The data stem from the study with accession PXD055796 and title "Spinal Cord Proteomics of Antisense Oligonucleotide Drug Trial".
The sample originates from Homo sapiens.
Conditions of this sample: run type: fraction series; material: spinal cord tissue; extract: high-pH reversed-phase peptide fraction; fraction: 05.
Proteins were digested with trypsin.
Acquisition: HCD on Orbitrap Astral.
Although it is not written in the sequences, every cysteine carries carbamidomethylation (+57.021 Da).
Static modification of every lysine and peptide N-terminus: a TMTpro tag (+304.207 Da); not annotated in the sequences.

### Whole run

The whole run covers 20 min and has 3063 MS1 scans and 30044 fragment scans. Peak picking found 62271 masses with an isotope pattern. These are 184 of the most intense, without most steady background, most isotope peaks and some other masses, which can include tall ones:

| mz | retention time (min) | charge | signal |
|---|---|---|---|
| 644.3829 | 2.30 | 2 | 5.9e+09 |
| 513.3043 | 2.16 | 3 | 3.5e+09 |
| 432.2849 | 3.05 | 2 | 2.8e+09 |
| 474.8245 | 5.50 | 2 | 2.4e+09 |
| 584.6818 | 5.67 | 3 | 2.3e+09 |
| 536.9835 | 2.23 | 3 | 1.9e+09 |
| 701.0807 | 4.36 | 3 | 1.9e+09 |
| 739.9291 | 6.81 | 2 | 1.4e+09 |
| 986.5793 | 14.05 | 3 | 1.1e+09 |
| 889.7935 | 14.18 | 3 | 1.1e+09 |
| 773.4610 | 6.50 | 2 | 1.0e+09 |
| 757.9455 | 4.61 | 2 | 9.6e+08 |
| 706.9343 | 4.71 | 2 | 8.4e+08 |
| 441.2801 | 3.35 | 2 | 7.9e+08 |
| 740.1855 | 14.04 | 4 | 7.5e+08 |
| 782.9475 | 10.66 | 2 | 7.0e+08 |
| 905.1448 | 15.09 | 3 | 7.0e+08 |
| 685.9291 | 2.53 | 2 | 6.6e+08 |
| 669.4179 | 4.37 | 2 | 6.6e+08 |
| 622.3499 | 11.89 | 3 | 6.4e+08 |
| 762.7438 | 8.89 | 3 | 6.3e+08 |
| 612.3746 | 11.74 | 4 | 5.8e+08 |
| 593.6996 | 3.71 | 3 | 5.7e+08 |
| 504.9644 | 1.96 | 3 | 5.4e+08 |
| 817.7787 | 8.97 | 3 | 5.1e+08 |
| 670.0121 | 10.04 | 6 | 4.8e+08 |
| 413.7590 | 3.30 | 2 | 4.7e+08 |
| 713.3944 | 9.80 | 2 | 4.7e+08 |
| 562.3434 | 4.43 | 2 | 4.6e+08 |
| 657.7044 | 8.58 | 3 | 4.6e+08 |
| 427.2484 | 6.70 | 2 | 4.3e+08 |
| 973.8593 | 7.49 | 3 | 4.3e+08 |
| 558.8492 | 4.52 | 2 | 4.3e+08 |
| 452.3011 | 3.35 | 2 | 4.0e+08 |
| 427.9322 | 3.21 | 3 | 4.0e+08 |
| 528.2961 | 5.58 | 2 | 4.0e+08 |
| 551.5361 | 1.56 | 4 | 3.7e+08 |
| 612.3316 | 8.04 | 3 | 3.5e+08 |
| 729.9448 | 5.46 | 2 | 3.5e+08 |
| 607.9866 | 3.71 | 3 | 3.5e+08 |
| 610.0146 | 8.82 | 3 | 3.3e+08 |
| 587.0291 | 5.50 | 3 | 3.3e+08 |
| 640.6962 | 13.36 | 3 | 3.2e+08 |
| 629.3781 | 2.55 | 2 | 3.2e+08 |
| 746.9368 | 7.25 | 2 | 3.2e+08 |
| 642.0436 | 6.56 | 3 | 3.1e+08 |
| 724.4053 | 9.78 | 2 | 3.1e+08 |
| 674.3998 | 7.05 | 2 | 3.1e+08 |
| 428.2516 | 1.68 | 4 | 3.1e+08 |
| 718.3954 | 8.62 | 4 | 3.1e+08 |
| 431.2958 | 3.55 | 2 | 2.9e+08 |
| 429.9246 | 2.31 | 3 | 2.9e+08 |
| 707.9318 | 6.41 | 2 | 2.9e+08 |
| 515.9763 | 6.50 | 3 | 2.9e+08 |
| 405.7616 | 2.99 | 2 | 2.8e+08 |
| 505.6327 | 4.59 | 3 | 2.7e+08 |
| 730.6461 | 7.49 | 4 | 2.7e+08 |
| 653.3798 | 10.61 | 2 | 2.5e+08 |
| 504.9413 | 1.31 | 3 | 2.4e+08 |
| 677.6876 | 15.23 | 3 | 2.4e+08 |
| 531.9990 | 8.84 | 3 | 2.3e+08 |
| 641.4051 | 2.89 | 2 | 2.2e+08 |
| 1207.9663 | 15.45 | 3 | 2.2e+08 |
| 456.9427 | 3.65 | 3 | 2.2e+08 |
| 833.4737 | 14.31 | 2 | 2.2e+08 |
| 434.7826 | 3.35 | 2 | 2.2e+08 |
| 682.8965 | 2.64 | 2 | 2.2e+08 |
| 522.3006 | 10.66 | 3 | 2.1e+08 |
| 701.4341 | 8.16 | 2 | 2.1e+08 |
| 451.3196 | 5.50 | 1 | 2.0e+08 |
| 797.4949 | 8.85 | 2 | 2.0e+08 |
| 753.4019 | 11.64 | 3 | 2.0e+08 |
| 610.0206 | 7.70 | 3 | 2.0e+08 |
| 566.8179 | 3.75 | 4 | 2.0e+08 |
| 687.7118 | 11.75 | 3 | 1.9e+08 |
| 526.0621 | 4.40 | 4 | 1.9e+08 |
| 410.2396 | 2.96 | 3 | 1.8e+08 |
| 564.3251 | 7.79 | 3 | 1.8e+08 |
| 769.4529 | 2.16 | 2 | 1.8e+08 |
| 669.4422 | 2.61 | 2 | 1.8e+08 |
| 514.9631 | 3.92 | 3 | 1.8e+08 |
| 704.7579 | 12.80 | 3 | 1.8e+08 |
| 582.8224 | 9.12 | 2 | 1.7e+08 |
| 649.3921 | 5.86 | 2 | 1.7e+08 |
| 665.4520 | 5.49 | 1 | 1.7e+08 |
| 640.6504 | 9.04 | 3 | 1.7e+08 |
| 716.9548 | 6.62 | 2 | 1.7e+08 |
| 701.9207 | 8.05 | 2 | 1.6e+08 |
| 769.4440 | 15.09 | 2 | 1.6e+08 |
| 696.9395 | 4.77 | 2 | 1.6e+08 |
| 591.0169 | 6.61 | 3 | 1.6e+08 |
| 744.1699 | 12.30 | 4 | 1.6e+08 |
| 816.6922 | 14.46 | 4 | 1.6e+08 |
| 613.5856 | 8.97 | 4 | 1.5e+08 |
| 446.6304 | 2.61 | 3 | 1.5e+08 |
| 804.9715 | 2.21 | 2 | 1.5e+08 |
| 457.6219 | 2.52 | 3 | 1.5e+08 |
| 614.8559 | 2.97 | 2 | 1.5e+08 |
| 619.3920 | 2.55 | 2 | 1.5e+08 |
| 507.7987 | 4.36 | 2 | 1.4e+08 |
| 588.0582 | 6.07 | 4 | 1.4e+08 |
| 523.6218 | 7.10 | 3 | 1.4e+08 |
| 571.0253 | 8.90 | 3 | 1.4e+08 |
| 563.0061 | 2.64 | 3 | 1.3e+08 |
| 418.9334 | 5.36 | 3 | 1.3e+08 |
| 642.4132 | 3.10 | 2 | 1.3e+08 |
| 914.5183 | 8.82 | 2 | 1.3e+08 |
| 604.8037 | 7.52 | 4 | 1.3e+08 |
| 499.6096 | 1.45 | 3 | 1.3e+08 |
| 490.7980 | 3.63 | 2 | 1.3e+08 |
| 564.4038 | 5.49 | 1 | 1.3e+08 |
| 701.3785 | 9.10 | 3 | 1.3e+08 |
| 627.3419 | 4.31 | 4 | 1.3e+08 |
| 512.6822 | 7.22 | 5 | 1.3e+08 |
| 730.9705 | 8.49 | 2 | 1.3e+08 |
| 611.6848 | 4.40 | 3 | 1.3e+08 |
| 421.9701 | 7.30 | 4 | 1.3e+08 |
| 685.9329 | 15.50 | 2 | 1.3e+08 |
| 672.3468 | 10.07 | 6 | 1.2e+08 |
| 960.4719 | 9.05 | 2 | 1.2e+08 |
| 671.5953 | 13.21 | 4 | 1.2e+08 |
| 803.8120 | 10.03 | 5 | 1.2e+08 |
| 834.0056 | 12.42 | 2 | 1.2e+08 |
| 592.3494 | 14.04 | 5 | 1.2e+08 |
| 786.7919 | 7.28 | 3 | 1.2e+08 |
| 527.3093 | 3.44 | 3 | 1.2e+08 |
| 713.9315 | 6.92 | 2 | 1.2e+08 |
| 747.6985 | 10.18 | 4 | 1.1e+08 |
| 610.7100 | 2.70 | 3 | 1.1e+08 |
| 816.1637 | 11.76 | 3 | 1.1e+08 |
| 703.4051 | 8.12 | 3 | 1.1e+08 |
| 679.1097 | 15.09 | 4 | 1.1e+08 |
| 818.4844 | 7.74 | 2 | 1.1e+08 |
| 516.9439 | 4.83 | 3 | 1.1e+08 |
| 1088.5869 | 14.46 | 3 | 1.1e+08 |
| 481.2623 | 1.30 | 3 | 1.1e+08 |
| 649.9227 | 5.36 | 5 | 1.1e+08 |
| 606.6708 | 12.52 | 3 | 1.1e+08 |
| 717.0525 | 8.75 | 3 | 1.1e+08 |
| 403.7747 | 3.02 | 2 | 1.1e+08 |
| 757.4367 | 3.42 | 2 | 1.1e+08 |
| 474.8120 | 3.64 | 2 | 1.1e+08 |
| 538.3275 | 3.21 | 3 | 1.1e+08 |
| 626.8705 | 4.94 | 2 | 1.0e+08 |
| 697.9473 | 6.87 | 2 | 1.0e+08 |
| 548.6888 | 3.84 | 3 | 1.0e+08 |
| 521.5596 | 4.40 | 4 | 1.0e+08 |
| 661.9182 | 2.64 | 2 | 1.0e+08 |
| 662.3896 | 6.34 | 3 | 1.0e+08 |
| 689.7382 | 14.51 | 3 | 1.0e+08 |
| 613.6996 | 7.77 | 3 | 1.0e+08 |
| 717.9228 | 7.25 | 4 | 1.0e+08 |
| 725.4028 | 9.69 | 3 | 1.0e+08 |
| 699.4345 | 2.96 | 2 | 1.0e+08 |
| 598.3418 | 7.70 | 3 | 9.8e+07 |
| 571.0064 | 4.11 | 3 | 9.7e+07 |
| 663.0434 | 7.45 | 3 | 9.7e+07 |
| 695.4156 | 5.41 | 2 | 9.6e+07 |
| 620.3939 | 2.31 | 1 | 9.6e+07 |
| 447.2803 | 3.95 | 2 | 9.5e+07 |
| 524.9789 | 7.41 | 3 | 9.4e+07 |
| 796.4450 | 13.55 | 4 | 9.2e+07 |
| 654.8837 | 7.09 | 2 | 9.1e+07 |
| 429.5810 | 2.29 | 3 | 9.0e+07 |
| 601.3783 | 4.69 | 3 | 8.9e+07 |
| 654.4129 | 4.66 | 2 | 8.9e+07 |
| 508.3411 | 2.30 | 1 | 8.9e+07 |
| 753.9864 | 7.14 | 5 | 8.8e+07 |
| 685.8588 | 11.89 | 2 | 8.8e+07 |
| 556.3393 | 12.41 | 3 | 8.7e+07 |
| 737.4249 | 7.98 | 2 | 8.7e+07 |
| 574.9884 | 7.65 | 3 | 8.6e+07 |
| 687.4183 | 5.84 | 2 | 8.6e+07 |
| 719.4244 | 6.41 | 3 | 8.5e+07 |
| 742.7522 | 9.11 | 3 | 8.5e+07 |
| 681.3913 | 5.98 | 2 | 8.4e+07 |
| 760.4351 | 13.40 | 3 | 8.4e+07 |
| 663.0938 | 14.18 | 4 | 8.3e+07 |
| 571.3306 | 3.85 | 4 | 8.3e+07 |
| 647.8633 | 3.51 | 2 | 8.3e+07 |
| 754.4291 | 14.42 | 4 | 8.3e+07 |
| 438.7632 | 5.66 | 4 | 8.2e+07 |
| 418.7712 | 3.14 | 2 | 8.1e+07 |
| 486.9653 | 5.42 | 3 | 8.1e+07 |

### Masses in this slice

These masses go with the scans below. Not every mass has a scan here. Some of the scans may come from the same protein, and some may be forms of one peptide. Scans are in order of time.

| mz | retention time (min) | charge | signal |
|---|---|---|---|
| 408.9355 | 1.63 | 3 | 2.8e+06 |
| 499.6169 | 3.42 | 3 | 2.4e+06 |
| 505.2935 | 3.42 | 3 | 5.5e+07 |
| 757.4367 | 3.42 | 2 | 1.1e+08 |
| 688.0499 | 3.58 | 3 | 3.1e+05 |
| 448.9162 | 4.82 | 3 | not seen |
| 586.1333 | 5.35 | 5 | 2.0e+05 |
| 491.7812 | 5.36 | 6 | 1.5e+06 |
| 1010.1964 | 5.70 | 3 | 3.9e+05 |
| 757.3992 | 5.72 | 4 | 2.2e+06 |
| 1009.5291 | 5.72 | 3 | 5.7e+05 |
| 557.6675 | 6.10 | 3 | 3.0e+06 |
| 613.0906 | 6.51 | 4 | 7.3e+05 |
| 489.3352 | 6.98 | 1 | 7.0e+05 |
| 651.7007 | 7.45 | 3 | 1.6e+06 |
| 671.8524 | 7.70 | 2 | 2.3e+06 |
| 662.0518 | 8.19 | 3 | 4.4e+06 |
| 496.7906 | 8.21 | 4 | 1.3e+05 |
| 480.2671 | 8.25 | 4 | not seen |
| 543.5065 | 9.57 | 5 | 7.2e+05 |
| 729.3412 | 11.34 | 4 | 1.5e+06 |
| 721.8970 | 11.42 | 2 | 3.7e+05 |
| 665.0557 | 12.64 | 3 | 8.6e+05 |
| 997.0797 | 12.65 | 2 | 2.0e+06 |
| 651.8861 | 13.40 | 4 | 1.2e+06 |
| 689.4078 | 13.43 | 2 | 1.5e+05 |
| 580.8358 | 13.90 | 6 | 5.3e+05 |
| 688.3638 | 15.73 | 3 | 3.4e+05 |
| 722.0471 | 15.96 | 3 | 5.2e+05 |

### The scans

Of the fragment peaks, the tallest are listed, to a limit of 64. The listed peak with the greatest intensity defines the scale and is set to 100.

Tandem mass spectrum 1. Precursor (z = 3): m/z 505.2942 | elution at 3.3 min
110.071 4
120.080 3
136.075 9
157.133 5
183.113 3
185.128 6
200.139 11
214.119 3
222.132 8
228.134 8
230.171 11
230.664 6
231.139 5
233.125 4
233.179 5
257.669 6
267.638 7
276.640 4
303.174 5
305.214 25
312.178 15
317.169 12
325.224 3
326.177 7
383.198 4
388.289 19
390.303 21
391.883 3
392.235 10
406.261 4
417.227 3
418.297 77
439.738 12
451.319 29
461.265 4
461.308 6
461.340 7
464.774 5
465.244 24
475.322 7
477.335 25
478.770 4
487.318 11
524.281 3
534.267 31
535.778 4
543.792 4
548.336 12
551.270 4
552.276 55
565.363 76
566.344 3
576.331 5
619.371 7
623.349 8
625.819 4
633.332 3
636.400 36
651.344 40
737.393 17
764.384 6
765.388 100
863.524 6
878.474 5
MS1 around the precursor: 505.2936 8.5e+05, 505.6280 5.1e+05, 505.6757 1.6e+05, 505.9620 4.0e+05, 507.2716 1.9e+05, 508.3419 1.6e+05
Fragment matches: 765.388: b4 | 565.363: y2 | 552.276: b2 | 651.344: b3 | 636.400: y3 | 534.267: b2-H2O | 451.319: y1 | 305.214: intact tag | 465.244: b1 | 737.393: a4 | 548.336: y2-NH3 | 200.139: int(NL-CO) | 623.349: a3 | 228.134: int(NL) | 619.371: y3-NH3 | 185.128: int(LA) | 863.524: y5 | 878.474: b5 | 157.133: int(LA-CO) | 524.281: a2 | 214.119: int(VN) | 633.332: b3-H2O
Leading candidate: CSVNLANK
Estimated confidence: 99%
Source protein: Isoform 1 of Four and a half LIM domains protein 1 (FHL1, Q13642-1) (or a close relative)

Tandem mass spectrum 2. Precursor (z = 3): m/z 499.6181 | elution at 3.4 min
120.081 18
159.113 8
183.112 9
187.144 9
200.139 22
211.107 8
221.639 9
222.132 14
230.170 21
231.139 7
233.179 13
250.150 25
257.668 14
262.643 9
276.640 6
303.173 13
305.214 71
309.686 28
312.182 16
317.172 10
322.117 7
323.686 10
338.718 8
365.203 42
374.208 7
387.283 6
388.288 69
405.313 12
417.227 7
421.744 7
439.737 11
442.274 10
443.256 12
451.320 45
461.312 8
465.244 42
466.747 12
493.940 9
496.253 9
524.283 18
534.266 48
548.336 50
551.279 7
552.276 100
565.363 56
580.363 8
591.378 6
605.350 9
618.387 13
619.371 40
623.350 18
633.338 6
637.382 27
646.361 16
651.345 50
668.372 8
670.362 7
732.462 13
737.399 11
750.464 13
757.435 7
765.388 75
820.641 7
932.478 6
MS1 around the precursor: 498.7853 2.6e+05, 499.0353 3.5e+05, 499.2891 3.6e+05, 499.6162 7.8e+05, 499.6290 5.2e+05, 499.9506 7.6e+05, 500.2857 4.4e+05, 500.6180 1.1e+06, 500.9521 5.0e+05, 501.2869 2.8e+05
Fragment matches: 552.276: b2 | 765.388: b4 | 305.214: intact tag | 651.345: b3 | 548.336: y2 | 534.266: b2-H2O | 451.320: y1 | 465.244: b1 | 619.371: y3 | 524.283: a2 | 623.350: a3 | 732.462: y4 | 493.940: parent-NH3^3+ | 633.338: b3-H2O | 932.478: b6-NH3
Leading candidate: CSVNLAN[-17.0265]K
Estimated confidence: 45%
Source protein: Isoform 1 of Four and a half LIM domains protein 1 (FHL1, Q13642-1) (or a close relative), if the peptide is right

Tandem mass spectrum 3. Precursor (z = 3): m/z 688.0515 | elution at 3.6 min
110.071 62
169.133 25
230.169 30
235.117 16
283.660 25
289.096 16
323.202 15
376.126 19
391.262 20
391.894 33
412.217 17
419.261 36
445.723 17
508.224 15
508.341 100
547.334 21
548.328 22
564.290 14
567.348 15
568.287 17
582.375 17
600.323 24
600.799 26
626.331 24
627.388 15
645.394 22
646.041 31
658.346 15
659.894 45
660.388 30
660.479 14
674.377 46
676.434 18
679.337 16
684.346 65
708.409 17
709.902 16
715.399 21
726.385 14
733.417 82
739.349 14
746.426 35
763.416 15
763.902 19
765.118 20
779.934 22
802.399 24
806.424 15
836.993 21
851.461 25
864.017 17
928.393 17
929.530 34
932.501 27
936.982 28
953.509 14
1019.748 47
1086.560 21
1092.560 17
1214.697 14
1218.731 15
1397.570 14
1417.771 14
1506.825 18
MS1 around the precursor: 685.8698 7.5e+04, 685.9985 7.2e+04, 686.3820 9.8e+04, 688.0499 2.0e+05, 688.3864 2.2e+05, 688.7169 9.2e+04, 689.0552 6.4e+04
Fragment matches: 508.341: y2 | 733.417: b4 | 110.071: H immonium | 419.261: b1 | 929.530: b6 | 645.394: y3 | 715.399: b4-H2O | 391.262: a1 | 763.902: y11-H2O^2+ | 376.126: int(QCS) | 412.217: int(VTNP) | 806.424: b12^2+ | 323.202: y3^2+ | 627.388: y3-H2O | 1417.771: b10
Leading candidate: NVTNPVQCSLHGK
Estimated confidence: 95%
Source protein: Unconventional myosin-Id (MYO1D, O94832)

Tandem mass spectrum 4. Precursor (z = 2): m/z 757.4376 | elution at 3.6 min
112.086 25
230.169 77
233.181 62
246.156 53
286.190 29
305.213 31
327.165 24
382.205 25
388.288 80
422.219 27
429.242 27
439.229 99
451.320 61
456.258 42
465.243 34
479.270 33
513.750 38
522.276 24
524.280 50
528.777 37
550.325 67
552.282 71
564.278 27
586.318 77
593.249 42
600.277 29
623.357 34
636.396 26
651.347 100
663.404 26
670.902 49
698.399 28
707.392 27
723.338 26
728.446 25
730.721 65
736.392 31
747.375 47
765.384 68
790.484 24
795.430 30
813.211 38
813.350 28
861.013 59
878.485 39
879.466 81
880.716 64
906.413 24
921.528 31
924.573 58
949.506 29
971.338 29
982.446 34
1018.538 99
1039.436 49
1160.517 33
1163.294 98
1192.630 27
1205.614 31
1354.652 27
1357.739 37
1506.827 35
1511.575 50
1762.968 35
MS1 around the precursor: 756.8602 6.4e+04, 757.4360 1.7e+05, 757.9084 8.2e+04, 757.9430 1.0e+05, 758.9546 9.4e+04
Same neutral mass as scan 1, at another charge and at about the same time. The peaks in common include scan 1's b1, b2, b3, b4, b5, y1 and y3.
Fragment matches: 651.347: b3 | 552.282: b2 | 765.384: b4 | 451.320: y1 | 524.280: a2 | 747.375: b4-H2O | 878.485: b5 | 465.243: b1 | 623.357: a3 | 305.213: intact tag | 949.506: b6 | 636.396: y3
Leading candidate: CSVNLANK
Estimated confidence: 99%
Source protein: Isoform 1 of Four and a half LIM domains protein 1 (FHL1, Q13642-1) (or a close relative)

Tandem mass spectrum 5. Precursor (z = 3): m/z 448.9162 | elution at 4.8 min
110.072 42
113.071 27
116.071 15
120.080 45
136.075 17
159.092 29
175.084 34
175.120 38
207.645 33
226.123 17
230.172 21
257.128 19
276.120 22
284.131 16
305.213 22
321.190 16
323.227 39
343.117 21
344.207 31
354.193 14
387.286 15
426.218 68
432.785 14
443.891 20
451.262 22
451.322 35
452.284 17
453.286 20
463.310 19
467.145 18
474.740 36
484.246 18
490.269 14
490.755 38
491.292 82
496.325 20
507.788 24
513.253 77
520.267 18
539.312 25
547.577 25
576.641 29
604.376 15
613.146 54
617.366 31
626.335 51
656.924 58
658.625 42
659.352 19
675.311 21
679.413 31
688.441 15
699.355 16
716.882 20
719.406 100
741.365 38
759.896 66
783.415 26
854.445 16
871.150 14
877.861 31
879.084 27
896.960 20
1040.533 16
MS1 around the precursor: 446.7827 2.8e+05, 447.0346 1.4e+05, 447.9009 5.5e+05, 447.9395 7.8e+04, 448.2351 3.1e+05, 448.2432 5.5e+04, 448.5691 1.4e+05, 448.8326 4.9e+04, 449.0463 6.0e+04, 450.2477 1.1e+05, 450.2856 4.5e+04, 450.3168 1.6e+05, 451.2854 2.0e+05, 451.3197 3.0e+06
Fragment matches: 719.406: b3 | 491.292: b1 | 513.253: y4 | 426.218: y3 | 626.335: y5 | 110.072: H immonium | 741.365: y6 | 175.120: y1 | 159.092: W immonium | 305.213: intact tag | 257.128: y4^2+ | 854.445: y7 | 604.376: b2
Leading candidate: WLDLSHNR
Estimated confidence: 99%
Source protein: Insulin-like growth factor-binding protein complex acid labile subunit (IGFALS, P35858)

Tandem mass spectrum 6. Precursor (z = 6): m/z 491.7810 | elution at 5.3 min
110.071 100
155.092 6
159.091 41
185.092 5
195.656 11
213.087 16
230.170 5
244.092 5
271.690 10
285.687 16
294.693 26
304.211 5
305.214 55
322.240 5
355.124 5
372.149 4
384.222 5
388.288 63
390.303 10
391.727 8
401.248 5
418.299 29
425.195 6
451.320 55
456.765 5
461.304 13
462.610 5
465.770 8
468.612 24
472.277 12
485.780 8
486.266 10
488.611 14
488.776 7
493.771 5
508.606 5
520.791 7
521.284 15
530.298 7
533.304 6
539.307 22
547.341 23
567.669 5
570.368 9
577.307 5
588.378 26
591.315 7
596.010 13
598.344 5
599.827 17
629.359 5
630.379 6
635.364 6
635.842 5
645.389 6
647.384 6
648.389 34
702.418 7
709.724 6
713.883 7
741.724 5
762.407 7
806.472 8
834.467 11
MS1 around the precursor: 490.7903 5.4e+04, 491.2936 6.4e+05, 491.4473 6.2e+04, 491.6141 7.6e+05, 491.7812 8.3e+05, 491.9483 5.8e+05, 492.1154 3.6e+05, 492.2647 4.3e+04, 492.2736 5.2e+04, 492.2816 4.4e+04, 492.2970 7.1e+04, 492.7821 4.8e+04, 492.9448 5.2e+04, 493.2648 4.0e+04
Fragment matches: 110.071: H immonium | 305.214: intact tag | 451.320: y1 | 159.091: W immonium | 648.389: b3 | 418.299: b1 | 294.693: y2^2+ | 588.378: y2 | 468.612: b6^3+ | 547.341: b2 | 539.307: b8^3+ | 599.827: y8-H2O^2+ | 213.087: int(PD) | 521.284: y6-NH3^2+ | 488.611: parent-H2O^6+ | 596.010: b10^3+ | 834.467: b4 | 390.303: a1 | 486.266: b5^2+ | 570.368: y2-H2O | 806.472: a4 | 465.770: y5^2+ | 702.418: b6^2+ | 762.407: y11-H2O^2+ | 520.791: y6-H2O^2+ | 488.776: parent-NH3^6+ | 713.883: y10-H2O^2+ | 645.389: int(KPD) | 425.195: int(TWH) | 630.379: b3-H2O | 185.092: int(PD-CO) | 244.092: int(EN) | 456.765: y5-H2O^2+ | 401.248: y4^2+ | 372.149: int(QEN)
Leading candidate: IETWHKPDLGTQENVHK isolated at M+1
Estimated confidence: 99%
Source protein: Phosphatidylinositol transfer protein alpha isoform (PITPNA, Q00169)

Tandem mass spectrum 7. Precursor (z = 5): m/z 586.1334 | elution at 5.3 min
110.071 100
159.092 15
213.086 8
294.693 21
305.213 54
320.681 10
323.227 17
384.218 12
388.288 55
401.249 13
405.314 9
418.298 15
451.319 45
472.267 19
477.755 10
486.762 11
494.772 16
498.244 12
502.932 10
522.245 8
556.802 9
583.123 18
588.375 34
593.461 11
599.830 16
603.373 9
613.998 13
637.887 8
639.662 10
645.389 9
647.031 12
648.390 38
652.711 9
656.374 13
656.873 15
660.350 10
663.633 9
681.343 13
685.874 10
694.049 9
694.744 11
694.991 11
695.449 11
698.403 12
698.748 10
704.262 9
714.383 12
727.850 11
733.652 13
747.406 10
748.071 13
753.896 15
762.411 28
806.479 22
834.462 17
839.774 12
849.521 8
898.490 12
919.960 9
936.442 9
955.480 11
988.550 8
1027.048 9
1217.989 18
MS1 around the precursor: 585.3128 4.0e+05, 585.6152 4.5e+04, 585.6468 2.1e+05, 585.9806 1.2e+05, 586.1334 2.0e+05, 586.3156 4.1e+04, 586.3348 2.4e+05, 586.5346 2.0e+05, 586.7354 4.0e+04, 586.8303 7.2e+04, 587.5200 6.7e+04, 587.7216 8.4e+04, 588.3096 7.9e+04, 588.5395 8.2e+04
Fragment matches: 110.071: H immonium | 305.213: intact tag | 451.319: y1 | 648.390: b3 | 588.375: y2 | 762.411: y11^2+ | 806.479: a4 | 294.693: y2^2+ | 834.462: b4 | 599.830: y8^2+ | 753.896: y11-NH3^2+ | 656.873: y9^2+ isotope | 159.092: W immonium | 418.298: b1 | 401.249: y4^2+ | 656.374: y9^2+ | 698.403: y13^3+ | 747.406: b14^3+ | 645.389: int(KPD) | 652.711: y12^3+
Leading candidate: IETWHKPDLGT[-18.0106]QENVHK
Estimated confidence: 60%
Other candidates: IETWHKPDLGTQE[-18.0106]NVHK (prob. 25%)
Source protein: Phosphatidylinositol transfer protein alpha isoform (PITPNA, Q00169)

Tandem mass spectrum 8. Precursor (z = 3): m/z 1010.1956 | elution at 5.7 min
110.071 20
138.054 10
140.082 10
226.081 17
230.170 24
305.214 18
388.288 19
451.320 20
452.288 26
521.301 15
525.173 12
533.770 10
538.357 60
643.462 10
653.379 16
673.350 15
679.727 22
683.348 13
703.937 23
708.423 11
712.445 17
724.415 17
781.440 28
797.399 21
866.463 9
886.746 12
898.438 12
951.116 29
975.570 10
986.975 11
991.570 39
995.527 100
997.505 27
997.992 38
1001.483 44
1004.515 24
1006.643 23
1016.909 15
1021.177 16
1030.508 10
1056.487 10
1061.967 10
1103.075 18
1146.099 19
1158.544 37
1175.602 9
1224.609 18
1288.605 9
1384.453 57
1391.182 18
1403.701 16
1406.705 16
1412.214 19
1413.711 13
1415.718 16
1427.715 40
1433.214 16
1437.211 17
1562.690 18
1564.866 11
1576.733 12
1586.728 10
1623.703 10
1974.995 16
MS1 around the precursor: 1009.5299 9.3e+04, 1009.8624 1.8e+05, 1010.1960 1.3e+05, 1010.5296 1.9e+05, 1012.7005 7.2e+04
Fragment matches: 538.357: y2 | 991.570: y7 | 781.440: y5 | 452.288: b1 | 703.937: y8-NH3^2+ | 797.399: b4 | 451.320: y1 | 305.214: intact tag | 712.445: y8^2+ | 724.415: y4 | 653.379: y3 | 683.348: b3 | 898.438: b5 | 975.570: y12-H2O^2+
Leading candidate: FCANTCVECRKPIGADSK isolated at M+3
Estimated confidence: 75%
Other candidates: FCAN[+0.9840]TCVECRKPIGADSK isolated at M+2 (prob. 10%)
Source protein: Isoform 1 of Four and a half LIM domains protein 1 (FHL1, Q13642-1) (or a close relative)

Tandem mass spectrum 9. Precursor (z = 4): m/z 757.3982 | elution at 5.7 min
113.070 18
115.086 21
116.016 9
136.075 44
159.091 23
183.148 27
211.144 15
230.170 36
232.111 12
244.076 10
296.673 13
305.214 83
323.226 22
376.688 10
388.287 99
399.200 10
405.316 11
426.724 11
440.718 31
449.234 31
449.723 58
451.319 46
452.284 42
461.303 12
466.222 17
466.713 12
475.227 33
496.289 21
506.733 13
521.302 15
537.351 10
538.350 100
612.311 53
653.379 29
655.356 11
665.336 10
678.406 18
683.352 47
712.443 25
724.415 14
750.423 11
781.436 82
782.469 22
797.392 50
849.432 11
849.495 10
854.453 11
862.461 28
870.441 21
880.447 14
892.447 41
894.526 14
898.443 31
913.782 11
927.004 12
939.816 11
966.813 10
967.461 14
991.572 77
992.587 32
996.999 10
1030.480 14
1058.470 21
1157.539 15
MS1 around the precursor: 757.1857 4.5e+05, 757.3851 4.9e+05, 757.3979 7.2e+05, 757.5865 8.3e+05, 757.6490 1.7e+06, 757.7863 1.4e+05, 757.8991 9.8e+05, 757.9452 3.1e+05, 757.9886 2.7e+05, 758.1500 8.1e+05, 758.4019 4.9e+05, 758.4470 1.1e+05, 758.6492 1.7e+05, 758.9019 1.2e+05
Fragment matches: 538.350: y2 | 305.214: intact tag | 781.436: y5 | 991.572: y7 | 612.311: b2 | 797.392: b4 | 683.352: b3 | 451.319: y1 | 452.284: b1 | 898.443: b5 | 653.379: y3 | 183.148: int(PI-CO) | 712.443: y8^2+ | 1058.470: b6 | 870.441: a5 | 496.289: y7^2+ | 211.144: int(PI) | 1157.539: b7 | 894.526: y6 | 1030.480: a6 | 724.415: y4 | 655.356: a3 | 665.336: b3-H2O
Leading candidate: FCANTCVECRKPIGADSK isolated at M+1
Estimated confidence: 90%
Source protein: Isoform 1 of Four and a half LIM domains protein 1 (FHL1, Q13642-1) (or a close relative)

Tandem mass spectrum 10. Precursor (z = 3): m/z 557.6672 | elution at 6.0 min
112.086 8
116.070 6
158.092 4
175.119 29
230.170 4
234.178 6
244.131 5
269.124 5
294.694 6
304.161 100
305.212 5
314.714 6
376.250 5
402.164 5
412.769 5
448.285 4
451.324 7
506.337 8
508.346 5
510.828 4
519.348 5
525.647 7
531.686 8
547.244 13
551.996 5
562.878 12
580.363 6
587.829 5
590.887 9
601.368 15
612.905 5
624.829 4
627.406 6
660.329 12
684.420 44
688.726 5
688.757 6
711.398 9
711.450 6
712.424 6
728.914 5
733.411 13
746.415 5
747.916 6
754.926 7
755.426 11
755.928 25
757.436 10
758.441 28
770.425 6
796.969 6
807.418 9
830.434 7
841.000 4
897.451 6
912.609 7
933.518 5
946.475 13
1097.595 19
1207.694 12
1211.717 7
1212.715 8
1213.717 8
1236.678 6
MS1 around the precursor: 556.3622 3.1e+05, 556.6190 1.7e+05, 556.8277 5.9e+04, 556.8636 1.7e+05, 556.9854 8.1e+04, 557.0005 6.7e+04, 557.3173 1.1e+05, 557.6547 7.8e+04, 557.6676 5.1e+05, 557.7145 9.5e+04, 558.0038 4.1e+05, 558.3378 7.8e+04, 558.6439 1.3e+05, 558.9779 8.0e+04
Fragment matches: 304.161: y2 | 684.420: b11^2+ | 175.119: y1 | 1097.595: y11 | 547.244: y5 | 660.329: y6 | 562.878: b8^2+ | 506.337: b7^2+ | 112.086: R-NH3 immonium | 830.434: y8 | 1236.678: y12-NH3 | 711.450: b4-NH3 | 402.164: y3-NH3 | 551.996: parent-NH3^3+ | 412.769: b5-NH3^2+ | 305.212: intact tag | 448.285: b6-NH3^2+ | 158.092: y1-NH3
Leading candidate: LRPGLAVLGADER
Estimated confidence: 99%
Source protein: Isoform 2 of Hydroxyacylglutathione hydrolase-like protein (HAGHL, Q6PII5-2) (or a close relative)

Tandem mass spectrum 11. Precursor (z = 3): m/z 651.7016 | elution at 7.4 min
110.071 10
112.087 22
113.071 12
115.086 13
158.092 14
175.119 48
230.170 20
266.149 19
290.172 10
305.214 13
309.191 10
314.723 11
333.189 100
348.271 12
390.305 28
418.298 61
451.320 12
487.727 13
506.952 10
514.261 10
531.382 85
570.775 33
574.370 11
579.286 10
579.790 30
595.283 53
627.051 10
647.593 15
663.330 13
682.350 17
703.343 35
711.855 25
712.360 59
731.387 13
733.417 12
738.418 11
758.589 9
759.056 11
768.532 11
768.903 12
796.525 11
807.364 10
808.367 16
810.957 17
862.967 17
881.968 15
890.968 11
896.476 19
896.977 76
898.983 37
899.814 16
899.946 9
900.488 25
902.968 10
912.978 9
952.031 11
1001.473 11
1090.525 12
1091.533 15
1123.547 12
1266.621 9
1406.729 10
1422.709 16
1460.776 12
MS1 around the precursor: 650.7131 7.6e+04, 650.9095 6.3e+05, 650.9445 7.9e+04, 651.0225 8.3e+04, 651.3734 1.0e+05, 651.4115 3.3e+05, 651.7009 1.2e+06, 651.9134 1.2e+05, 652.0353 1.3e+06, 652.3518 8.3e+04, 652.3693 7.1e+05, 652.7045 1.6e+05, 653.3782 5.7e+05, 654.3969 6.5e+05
Fragment matches: 333.189: y3 | 531.382: b2 | 418.298: b1 | 595.283: y5 | 175.119: y1 | 703.343: y13-NH3^2+ | 570.775: y10-NH3^2+ | 390.305: a1 | 711.855: y13^2+ | 112.087: R-NH3 immonium | 266.149: int(PPA) | 810.957: b12^2+ | 1422.709: y13 | 158.092: y1-NH3 | 663.330: y12^2+ | 305.214: intact tag | 768.532: a5 | 796.525: b5 | 579.286: y10^2+ | 807.364: y7
Leading candidate: IIPPAPPRPDFDASR
Estimated confidence: 99%
Source protein: Sorting nexin-6 (SNX6, Q9UNH7)

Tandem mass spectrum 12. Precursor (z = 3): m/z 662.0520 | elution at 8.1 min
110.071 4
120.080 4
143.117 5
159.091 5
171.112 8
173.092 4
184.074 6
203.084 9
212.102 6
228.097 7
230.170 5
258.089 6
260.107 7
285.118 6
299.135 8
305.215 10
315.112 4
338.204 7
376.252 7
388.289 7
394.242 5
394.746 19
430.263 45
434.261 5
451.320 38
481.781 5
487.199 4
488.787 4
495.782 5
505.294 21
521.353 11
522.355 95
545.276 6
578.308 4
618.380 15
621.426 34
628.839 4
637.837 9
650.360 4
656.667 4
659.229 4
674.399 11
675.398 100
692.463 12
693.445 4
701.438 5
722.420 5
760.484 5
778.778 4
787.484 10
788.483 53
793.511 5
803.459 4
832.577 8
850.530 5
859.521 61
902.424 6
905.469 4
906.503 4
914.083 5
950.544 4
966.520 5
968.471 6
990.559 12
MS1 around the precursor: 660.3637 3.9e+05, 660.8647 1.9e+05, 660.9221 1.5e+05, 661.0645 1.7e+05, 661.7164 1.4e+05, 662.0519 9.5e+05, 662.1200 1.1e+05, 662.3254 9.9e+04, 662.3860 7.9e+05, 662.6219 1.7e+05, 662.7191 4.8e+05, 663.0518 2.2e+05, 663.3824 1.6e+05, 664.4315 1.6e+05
Fragment matches: 675.398: b4 | 522.355: y2 | 859.521: b6 | 788.483: b5 | 451.320: y1 | 621.426: y3 | 505.294: b2 | 618.380: b3 | 990.559: b7 | 692.463: y4 | 305.215: intact tag | 203.084: int(AM) | 171.112: int(IG) | 260.107: int(AMG) | 376.252: b1 | 850.530: y6 | 143.117: int(IG-CO) | 760.484: a5 | 793.511: y5 | 488.787: y8-H2O^2+ | 173.092: int(TA)
Leading candidate: AEIGIAMGSGTAVAK
Estimated confidence: 99%
Source protein: Sarcoplasmic/endoplasmic reticulum calcium ATPase 2 (ATP2A2, P16615) (or a close relative)

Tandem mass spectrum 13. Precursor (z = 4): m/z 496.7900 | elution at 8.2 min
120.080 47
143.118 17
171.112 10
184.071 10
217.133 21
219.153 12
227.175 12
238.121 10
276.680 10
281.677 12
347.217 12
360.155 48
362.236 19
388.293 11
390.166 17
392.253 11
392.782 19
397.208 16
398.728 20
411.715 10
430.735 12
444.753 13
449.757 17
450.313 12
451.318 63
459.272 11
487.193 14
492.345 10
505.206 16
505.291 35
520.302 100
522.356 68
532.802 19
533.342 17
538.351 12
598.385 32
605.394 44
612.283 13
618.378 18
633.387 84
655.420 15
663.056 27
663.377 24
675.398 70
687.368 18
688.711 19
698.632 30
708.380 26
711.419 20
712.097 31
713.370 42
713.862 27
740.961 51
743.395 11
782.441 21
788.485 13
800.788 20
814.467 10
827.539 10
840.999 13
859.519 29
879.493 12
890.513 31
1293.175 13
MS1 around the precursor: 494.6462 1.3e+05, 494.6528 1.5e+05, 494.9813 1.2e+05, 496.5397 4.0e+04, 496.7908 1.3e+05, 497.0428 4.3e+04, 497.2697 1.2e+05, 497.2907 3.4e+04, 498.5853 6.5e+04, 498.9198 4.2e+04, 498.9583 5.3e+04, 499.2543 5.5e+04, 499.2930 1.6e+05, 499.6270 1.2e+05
The same neutral mass as scan 12, at another charge and at about the same time. The peaks in common include scan 12's b2, b3, b4, b5, b6, y1 and y2.
Fragment matches: 675.398: b4 | 522.356: y2 | 451.318: y1 | 505.291: b2 | 859.519: b6 | 618.378: b3 | 788.485: b5
Leading candidate: AEIGIAMGSGTAVAK
Estimated confidence: 99%
Source protein: Sarcoplasmic/endoplasmic reticulum calcium ATPase 2 (ATP2A2, P16615) (or a close relative)

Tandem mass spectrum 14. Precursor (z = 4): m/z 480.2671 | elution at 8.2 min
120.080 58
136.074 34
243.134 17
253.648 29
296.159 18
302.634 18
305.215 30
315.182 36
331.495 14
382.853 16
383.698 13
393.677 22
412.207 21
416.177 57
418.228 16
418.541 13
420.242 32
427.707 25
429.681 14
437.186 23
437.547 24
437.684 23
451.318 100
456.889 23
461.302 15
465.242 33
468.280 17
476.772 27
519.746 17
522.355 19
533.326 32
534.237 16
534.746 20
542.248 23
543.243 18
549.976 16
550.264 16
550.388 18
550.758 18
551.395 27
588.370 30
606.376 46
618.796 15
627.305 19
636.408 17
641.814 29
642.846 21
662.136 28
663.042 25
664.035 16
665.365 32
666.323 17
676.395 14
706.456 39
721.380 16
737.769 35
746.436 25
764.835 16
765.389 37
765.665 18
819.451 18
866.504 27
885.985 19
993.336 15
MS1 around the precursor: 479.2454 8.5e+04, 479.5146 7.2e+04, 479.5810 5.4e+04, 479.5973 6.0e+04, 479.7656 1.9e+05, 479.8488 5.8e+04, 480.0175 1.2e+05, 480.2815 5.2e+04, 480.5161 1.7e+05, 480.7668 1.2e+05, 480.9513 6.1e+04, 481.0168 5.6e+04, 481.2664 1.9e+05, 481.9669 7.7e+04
Fragment matches: 451.318: y1 | 120.080: F immonium | 765.389: b4 | 305.215: intact tag | 522.355: y2 | 636.408: y3 | 666.323: b3 | 676.395: y4-NH3
Leading candidate: SNCVLEAFGNAK
Estimated confidence: 90%
Source protein: Unconventional myosin-Id (MYO1D, O94832)

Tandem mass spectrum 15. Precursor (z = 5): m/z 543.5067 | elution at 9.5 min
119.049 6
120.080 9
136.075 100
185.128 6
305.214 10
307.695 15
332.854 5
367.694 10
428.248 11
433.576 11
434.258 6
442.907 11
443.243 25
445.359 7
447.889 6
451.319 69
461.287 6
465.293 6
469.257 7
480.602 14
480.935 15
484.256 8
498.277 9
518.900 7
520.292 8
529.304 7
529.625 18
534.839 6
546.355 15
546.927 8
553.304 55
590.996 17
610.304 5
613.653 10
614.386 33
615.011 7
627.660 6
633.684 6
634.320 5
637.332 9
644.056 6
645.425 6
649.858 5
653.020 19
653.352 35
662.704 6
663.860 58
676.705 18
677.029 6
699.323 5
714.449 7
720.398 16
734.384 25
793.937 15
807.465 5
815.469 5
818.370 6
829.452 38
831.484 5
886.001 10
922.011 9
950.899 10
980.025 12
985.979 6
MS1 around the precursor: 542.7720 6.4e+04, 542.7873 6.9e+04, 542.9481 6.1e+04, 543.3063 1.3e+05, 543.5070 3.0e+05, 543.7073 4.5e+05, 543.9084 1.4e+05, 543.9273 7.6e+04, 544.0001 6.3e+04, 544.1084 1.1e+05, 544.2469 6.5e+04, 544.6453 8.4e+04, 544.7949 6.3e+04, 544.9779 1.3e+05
Fragment matches: 136.075: Y immonium | 451.319: y1 | 663.860: b8^2+ | 553.304: b11^3+ | 829.452: b11^2+ | 653.352: b14^3+ isotope | 614.386: y2 | 443.243: b8^3+ isotope | 653.020: b14^3+ | 676.705: b15^3+ | 529.625: b10^3+ | 590.996: b12^3+ | 720.398: b9^2+ | 793.937: b10^2+ | 307.695: y2^2+ | 480.935: b9^3+ isotope | 480.602: b9^3+ | 442.907: b8^3+ | 305.214: intact tag | 886.001: b12^2+ | 120.080: F immonium | 498.277: b5^2+ | 469.257: int(HLFA) | 185.128: int(AI) | 434.258: b1
Leading candidate: ELYERPPHLFAIADAAYK isolated at M+1
Estimated confidence: 99%
Source protein: Unconventional myosin-Id (MYO1D, O94832)

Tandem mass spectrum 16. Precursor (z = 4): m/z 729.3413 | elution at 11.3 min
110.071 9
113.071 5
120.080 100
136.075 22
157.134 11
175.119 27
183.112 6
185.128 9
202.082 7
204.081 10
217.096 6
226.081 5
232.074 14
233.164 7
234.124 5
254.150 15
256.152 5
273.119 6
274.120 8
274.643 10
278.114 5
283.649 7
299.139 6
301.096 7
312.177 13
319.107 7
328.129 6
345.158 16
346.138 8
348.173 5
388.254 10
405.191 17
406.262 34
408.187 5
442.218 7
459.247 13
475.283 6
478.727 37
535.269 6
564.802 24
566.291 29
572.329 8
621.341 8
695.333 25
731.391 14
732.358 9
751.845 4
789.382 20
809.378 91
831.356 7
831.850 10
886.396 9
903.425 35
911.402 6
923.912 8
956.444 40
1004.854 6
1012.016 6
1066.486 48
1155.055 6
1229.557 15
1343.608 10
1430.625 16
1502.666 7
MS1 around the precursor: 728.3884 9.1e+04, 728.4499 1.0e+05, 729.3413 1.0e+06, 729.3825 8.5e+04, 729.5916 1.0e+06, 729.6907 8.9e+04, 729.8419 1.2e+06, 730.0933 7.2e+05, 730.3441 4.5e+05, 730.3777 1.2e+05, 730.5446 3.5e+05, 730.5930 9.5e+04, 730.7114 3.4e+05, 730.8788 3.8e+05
Fragment matches: 120.080: F immonium | 809.378: b4 | 1066.486: y8 | 956.444: b5 | 903.425: y7 | 406.262: b1 | 566.291: b2 | 175.119: y1 | 695.333: b3 | 136.075: Y immonium | 789.382: y6 | 345.158: int(ALC) | 1430.625: y11 | 1229.557: y9 | 232.074: int(CA) | 459.247: y3 | 312.177: y2 | 157.134: int(LA-CO) | 204.081: int(CA-CO) | 1343.608: y10 | 110.071: H immonium | 886.396: y7-NH3 | 185.128: int(LA) | 732.358: y5 | 572.329: y4 | 274.120: int(LC) | 319.107: int(CAS) | 442.218: y3-NH3 | 202.082: int(SN) | 831.356: y13^2+ | 301.096: int(CAS-H2O) | 273.119: int(ASN) | 278.114: int(NY)
Leading candidate: TCENFLALCASNYYNGCIFHR
Estimated confidence: 99%
Source protein: Peptidyl-prolyl cis-trans isomerase-like 3 (PPIL3, Q9H2H8)

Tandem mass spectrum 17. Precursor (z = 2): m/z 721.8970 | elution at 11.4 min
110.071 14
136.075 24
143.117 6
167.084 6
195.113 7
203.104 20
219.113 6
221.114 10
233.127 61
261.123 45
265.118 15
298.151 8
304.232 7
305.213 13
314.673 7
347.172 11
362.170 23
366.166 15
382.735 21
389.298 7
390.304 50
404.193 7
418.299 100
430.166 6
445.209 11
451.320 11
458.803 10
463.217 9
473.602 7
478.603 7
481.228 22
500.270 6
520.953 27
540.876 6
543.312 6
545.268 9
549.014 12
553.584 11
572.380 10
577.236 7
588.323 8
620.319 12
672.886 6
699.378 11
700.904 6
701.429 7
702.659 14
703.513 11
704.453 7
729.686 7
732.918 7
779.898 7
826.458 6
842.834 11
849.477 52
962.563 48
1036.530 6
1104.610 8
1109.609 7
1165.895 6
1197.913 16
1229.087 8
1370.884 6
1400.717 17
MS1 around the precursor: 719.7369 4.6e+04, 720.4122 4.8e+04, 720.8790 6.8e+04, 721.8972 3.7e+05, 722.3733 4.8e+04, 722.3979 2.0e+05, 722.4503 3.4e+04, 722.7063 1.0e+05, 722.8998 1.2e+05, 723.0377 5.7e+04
Fragment matches: 418.299: b1 | 849.477: b6 | 390.304: a1 | 962.563: b7 | 136.075: Y immonium | 362.170: int(PYT) | 481.228: y4 | 203.104: y2-H2O | 366.166: y3-H2O | 305.213: intact tag | 221.114: y2 | 545.268: int(PGGYGL) | 463.217: y4-H2O
Leading candidate: LPGGYGLPYTT
Estimated confidence: 99%
Source protein: Elastin (ELN, P15502)

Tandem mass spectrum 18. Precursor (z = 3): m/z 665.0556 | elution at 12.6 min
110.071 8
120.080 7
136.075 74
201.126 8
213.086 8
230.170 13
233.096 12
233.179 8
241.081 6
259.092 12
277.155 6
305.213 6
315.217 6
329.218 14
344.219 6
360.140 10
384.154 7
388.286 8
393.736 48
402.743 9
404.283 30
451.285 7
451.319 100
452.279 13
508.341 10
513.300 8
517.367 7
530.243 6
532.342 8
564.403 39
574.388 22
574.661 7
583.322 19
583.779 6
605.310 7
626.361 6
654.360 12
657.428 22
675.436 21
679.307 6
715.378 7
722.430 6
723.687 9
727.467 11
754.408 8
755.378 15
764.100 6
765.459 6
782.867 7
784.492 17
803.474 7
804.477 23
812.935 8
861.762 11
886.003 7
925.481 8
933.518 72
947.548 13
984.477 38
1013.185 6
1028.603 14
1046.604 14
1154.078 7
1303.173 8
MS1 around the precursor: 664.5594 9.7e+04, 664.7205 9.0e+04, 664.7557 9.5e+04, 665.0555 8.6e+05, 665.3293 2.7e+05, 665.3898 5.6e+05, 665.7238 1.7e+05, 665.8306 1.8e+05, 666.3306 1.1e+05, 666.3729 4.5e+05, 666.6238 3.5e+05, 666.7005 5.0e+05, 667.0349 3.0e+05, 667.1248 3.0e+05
Fragment matches: 451.319: y1 | 136.075: Y immonium | 933.518: b6 | 564.403: y2 | 404.283: b1 | 804.477: b5 | 657.428: b4-H2O | 574.388: b3 | 675.436: b4 | 784.492: y4 | 1046.604: b7 | 1028.603: b7-H2O | 947.548: y5 | 259.092: int(EE) | 727.467: y3 | 360.140: int(TEE) | 517.367: b2 | 384.154: int(YGY) | 241.081: int(EE-H2O) | 305.213: intact tag | 277.155: int(LY)
Leading candidate: VLGTEELYGYLK
Estimated confidence: 99%
Source protein: Casein kinase II subunit alpha' (CSNK2A2, P19784)

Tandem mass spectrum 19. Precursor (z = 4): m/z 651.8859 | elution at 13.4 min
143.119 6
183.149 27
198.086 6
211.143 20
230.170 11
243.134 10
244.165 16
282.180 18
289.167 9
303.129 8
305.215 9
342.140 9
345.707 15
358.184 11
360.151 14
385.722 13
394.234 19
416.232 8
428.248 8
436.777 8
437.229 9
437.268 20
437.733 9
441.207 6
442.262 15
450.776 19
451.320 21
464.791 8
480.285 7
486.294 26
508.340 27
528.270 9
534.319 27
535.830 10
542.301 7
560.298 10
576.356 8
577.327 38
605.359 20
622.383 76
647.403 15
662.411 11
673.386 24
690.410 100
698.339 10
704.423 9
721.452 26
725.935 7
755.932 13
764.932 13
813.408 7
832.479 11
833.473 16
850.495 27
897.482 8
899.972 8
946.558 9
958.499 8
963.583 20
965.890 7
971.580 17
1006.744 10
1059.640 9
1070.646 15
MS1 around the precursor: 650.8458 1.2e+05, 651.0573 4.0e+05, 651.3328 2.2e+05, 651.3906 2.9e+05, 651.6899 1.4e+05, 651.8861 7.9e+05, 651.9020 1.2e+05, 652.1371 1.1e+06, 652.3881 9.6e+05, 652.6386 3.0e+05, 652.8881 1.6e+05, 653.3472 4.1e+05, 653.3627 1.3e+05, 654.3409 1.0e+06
Fragment matches: -
Leading candidate: unknown

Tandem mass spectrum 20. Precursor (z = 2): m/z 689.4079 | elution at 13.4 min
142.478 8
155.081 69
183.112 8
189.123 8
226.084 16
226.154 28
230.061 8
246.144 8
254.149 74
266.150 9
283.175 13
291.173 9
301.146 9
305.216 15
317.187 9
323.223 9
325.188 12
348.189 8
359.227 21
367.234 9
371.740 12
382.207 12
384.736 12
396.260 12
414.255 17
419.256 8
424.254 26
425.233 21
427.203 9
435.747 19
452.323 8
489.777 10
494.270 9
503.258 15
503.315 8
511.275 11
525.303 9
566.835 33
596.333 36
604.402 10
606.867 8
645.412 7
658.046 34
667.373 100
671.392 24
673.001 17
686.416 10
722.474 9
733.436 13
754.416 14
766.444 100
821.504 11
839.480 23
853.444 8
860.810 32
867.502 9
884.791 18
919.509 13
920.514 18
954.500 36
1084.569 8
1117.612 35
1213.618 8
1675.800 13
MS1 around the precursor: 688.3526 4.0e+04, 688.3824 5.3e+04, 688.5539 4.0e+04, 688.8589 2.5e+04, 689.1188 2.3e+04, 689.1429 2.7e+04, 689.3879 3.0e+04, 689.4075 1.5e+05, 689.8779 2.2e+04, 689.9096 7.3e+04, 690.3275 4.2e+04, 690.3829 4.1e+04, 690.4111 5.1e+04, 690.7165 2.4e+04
Fragment matches: 667.373: b4 | 766.444: b5 | 254.149: int(VPG) | 596.333: b3 | 424.254: int(PGVLG) | 359.227: y4 | 920.514: b7 | 305.216: intact tag | 325.188: int(AVPG) | 367.234: int(PGVL) | 525.303: b2 | 246.144: y3 | 189.123: y2
Leading candidate: YGAAVPGVLGGL
Estimated confidence: 99%
Source protein: Elastin (ELN, P15502)

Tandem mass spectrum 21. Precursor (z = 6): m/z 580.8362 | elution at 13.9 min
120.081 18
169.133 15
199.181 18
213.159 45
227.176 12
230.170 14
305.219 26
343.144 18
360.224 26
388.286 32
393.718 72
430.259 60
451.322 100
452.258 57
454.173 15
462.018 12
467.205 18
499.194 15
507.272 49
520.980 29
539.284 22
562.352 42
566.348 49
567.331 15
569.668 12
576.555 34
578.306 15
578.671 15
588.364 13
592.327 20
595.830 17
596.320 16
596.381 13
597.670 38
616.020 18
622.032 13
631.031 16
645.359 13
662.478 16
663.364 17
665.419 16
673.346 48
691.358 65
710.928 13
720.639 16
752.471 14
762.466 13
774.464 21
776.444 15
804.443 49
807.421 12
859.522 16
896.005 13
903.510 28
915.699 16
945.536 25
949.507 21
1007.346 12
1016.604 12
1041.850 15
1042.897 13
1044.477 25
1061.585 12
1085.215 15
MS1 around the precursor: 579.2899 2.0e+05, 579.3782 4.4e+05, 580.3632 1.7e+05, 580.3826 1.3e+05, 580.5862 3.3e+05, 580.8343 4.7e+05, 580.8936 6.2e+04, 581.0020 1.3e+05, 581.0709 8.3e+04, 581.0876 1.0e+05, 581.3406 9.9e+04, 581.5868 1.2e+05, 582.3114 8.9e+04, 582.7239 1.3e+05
Fragment matches: 451.322: y1 | 430.259: y5^2+ | 566.348: y2 | 597.670: b11^3+ | 360.224: b4^3+ | 945.536: b12^2+ | 774.464: b8^2+ | 120.081: F immonium | 665.419: y3 | 859.522: y5 | 578.671: b10^3+ | 762.466: y4 | 596.381: b5^2+ | 896.005: b11^2+
Leading candidate: KFHGILDQGEGVLIIFDEPPVDK isolated at M+1
Estimated confidence: 99%
Source protein: 26S proteasome non-ATPase regulatory subunit 11 (PSMD11, O00231)

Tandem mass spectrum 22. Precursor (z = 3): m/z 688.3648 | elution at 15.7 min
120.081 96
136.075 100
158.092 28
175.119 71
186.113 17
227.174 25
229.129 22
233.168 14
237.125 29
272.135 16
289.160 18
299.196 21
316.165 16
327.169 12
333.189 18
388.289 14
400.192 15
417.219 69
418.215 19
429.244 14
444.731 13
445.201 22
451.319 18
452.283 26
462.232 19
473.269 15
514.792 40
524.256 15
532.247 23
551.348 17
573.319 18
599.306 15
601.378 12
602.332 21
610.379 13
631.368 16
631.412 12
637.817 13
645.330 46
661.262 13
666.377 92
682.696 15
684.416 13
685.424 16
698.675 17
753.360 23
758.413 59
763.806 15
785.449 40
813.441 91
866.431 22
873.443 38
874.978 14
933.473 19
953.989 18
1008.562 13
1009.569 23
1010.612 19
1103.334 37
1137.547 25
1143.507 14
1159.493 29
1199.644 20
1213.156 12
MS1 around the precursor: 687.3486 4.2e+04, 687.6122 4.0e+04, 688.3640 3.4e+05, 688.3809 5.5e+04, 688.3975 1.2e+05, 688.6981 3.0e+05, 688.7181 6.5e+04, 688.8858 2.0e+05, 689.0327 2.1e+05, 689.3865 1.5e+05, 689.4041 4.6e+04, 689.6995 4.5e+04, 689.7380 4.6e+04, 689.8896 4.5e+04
Fragment matches: 136.075: Y immonium | 120.081: F immonium | 666.377: b3 | 813.441: b4 | 175.119: y1 | 417.219: y3 | 758.413: y6 | 645.330: y5 | 785.449: a4 | 873.443: y7 | 158.092: y1-NH3 | 452.283: b1 | 1137.547: y9 | 227.174: int(IL) | 532.247: y4 | 1009.569: b6-H2O | 289.160: y2 | 551.348: b2 | 272.135: y2-NH3 | 682.696: parent-NH3^3+ | 400.192: y3-NH3
Leading candidate: FVDFLTYDILDQNR
Estimated confidence: 99%
Source protein: Glutathione S-transferase Mu 3 (GSTM3, P21266)

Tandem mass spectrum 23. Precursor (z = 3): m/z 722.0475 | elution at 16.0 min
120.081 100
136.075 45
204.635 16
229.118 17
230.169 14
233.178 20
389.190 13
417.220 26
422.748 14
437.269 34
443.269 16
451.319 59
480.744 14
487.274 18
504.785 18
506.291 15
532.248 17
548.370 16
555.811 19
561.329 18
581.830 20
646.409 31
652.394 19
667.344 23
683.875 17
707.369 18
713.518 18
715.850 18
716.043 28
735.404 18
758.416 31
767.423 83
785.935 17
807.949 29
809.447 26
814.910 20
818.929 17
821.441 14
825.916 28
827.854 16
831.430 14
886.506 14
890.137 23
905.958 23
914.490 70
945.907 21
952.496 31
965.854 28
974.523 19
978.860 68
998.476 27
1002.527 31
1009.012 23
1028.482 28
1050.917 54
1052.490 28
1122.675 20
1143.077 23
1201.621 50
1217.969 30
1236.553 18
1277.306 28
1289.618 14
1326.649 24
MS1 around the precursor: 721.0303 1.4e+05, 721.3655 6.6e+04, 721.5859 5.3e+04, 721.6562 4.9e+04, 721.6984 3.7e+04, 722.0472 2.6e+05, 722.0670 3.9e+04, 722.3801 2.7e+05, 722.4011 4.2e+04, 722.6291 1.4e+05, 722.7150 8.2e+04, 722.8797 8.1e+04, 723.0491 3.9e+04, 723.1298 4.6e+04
Compared with scan 22, the neutral mass is about 101.05 Da heavier. Shared peaks include that scan's y3, y4 and y6. Moved by the same mass: that scan's b2 to 652.394 (b3 here), b3 to 767.423 (b4 here), b4 to 914.490 (b5 here).
Fragment matches: 120.081: F immonium | 767.423: b4 | 914.490: b5 | 136.075: Y immonium | 758.416: y6 | 716.043: parent-H2O^3+ | 417.220: y3 | 652.394: b3 | 532.248: y4
Leading candidate: TFVDFLTYDILDQNR
Estimated confidence: 60%
Source protein: Glutathione S-transferase Mu 3 (GSTM3, P21266), if the peptide is right

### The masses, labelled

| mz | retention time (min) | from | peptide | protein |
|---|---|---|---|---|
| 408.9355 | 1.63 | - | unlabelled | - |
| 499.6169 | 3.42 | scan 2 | CSVNLAN[-17.0265]K (only a guess) | FHL1 (or a close relative), if the peptide is right |
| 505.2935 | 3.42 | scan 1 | CSVNLANK | FHL1 (or a close relative) |
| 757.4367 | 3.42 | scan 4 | CSVNLANK | FHL1 (or a close relative) |
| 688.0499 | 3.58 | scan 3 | NVTNPVQCSLHGK | MYO1D |
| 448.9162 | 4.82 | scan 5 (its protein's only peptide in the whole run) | WLDLSHNR | IGFALS (rests on one peptide) |
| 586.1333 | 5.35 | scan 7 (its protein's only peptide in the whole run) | IETWHKPDLGT[-18.0106]QENVHK (site uncertain) | PITPNA (rests on one peptide) |
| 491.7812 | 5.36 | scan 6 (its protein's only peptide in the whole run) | IETWHKPDLGTQENVHK isolated at M+1 | PITPNA (rests on one peptide) |
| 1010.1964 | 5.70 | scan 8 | FCANTCVECRKPIGADSK isolated at M+3 (uncertain) | FHL1 (or a close relative) |
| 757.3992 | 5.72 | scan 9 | FCANTCVECRKPIGADSK isolated at M+1 | FHL1 (or a close relative) |
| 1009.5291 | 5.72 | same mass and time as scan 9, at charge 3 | FCANTCVECRKPIGADSK isolated at M+1 | FHL1 (or a close relative) |
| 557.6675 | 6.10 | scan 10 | LRPGLAVLGADER | HAGHL (or a close relative) |
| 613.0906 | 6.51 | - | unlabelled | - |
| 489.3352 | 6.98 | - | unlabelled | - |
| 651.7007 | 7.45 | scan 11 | IIPPAPPRPDFDASR | SNX6 |
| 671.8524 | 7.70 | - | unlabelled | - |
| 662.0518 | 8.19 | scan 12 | AEIGIAMGSGTAVAK | ATP2A2 (or a close relative) |
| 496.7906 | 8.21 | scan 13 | AEIGIAMGSGTAVAK | ATP2A2 (or a close relative) |
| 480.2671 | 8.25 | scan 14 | SNCVLEAFGNAK | MYO1D |
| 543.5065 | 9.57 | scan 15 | ELYERPPHLFAIADAAYK isolated at M+1 | MYO1D |
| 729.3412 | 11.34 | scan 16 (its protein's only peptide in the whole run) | TCENFLALCASNYYNGCIFHR | PPIL3 (rests on one peptide) |
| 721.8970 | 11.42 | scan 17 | LPGGYGLPYTT | ELN |
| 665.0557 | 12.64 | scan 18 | VLGTEELYGYLK | CSNK2A2 |
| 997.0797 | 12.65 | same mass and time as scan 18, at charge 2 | VLGTEELYGYLK | CSNK2A2 |
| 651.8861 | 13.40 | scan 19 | unlabelled | - |
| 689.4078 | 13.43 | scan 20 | YGAAVPGVLGGL | ELN |
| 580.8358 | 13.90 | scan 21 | KFHGILDQGEGVLIIFDEPPVDK isolated at M+1 | PSMD11 |
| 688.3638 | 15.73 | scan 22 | FVDFLTYDILDQNR | GSTM3 |
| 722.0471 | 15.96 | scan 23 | TFVDFLTYDILDQNR (uncertain) | GSTM3, if the peptide is right |

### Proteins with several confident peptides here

- Scans 1, 4, 8 and 9: 2 peptides of Isoform 1 of Four and a half LIM domains protein 1 (FHL1, Q13642-1). These scans cover residues 35-52 and 255-262 of its 280 residues. Each could also come from a close relative. Scan 2 may belong here too.
- Scans 3, 14 and 15: 3 peptides of Unconventional myosin-Id (MYO1D, O94832). These scans cover residues 70-87, 141-152 and 963-975 of its 1006 residues.
- Scans 17 and 20: 2 peptides of Elastin (ELN, P15502). These scans cover residues 213-223 and 657-668 of its 786 residues.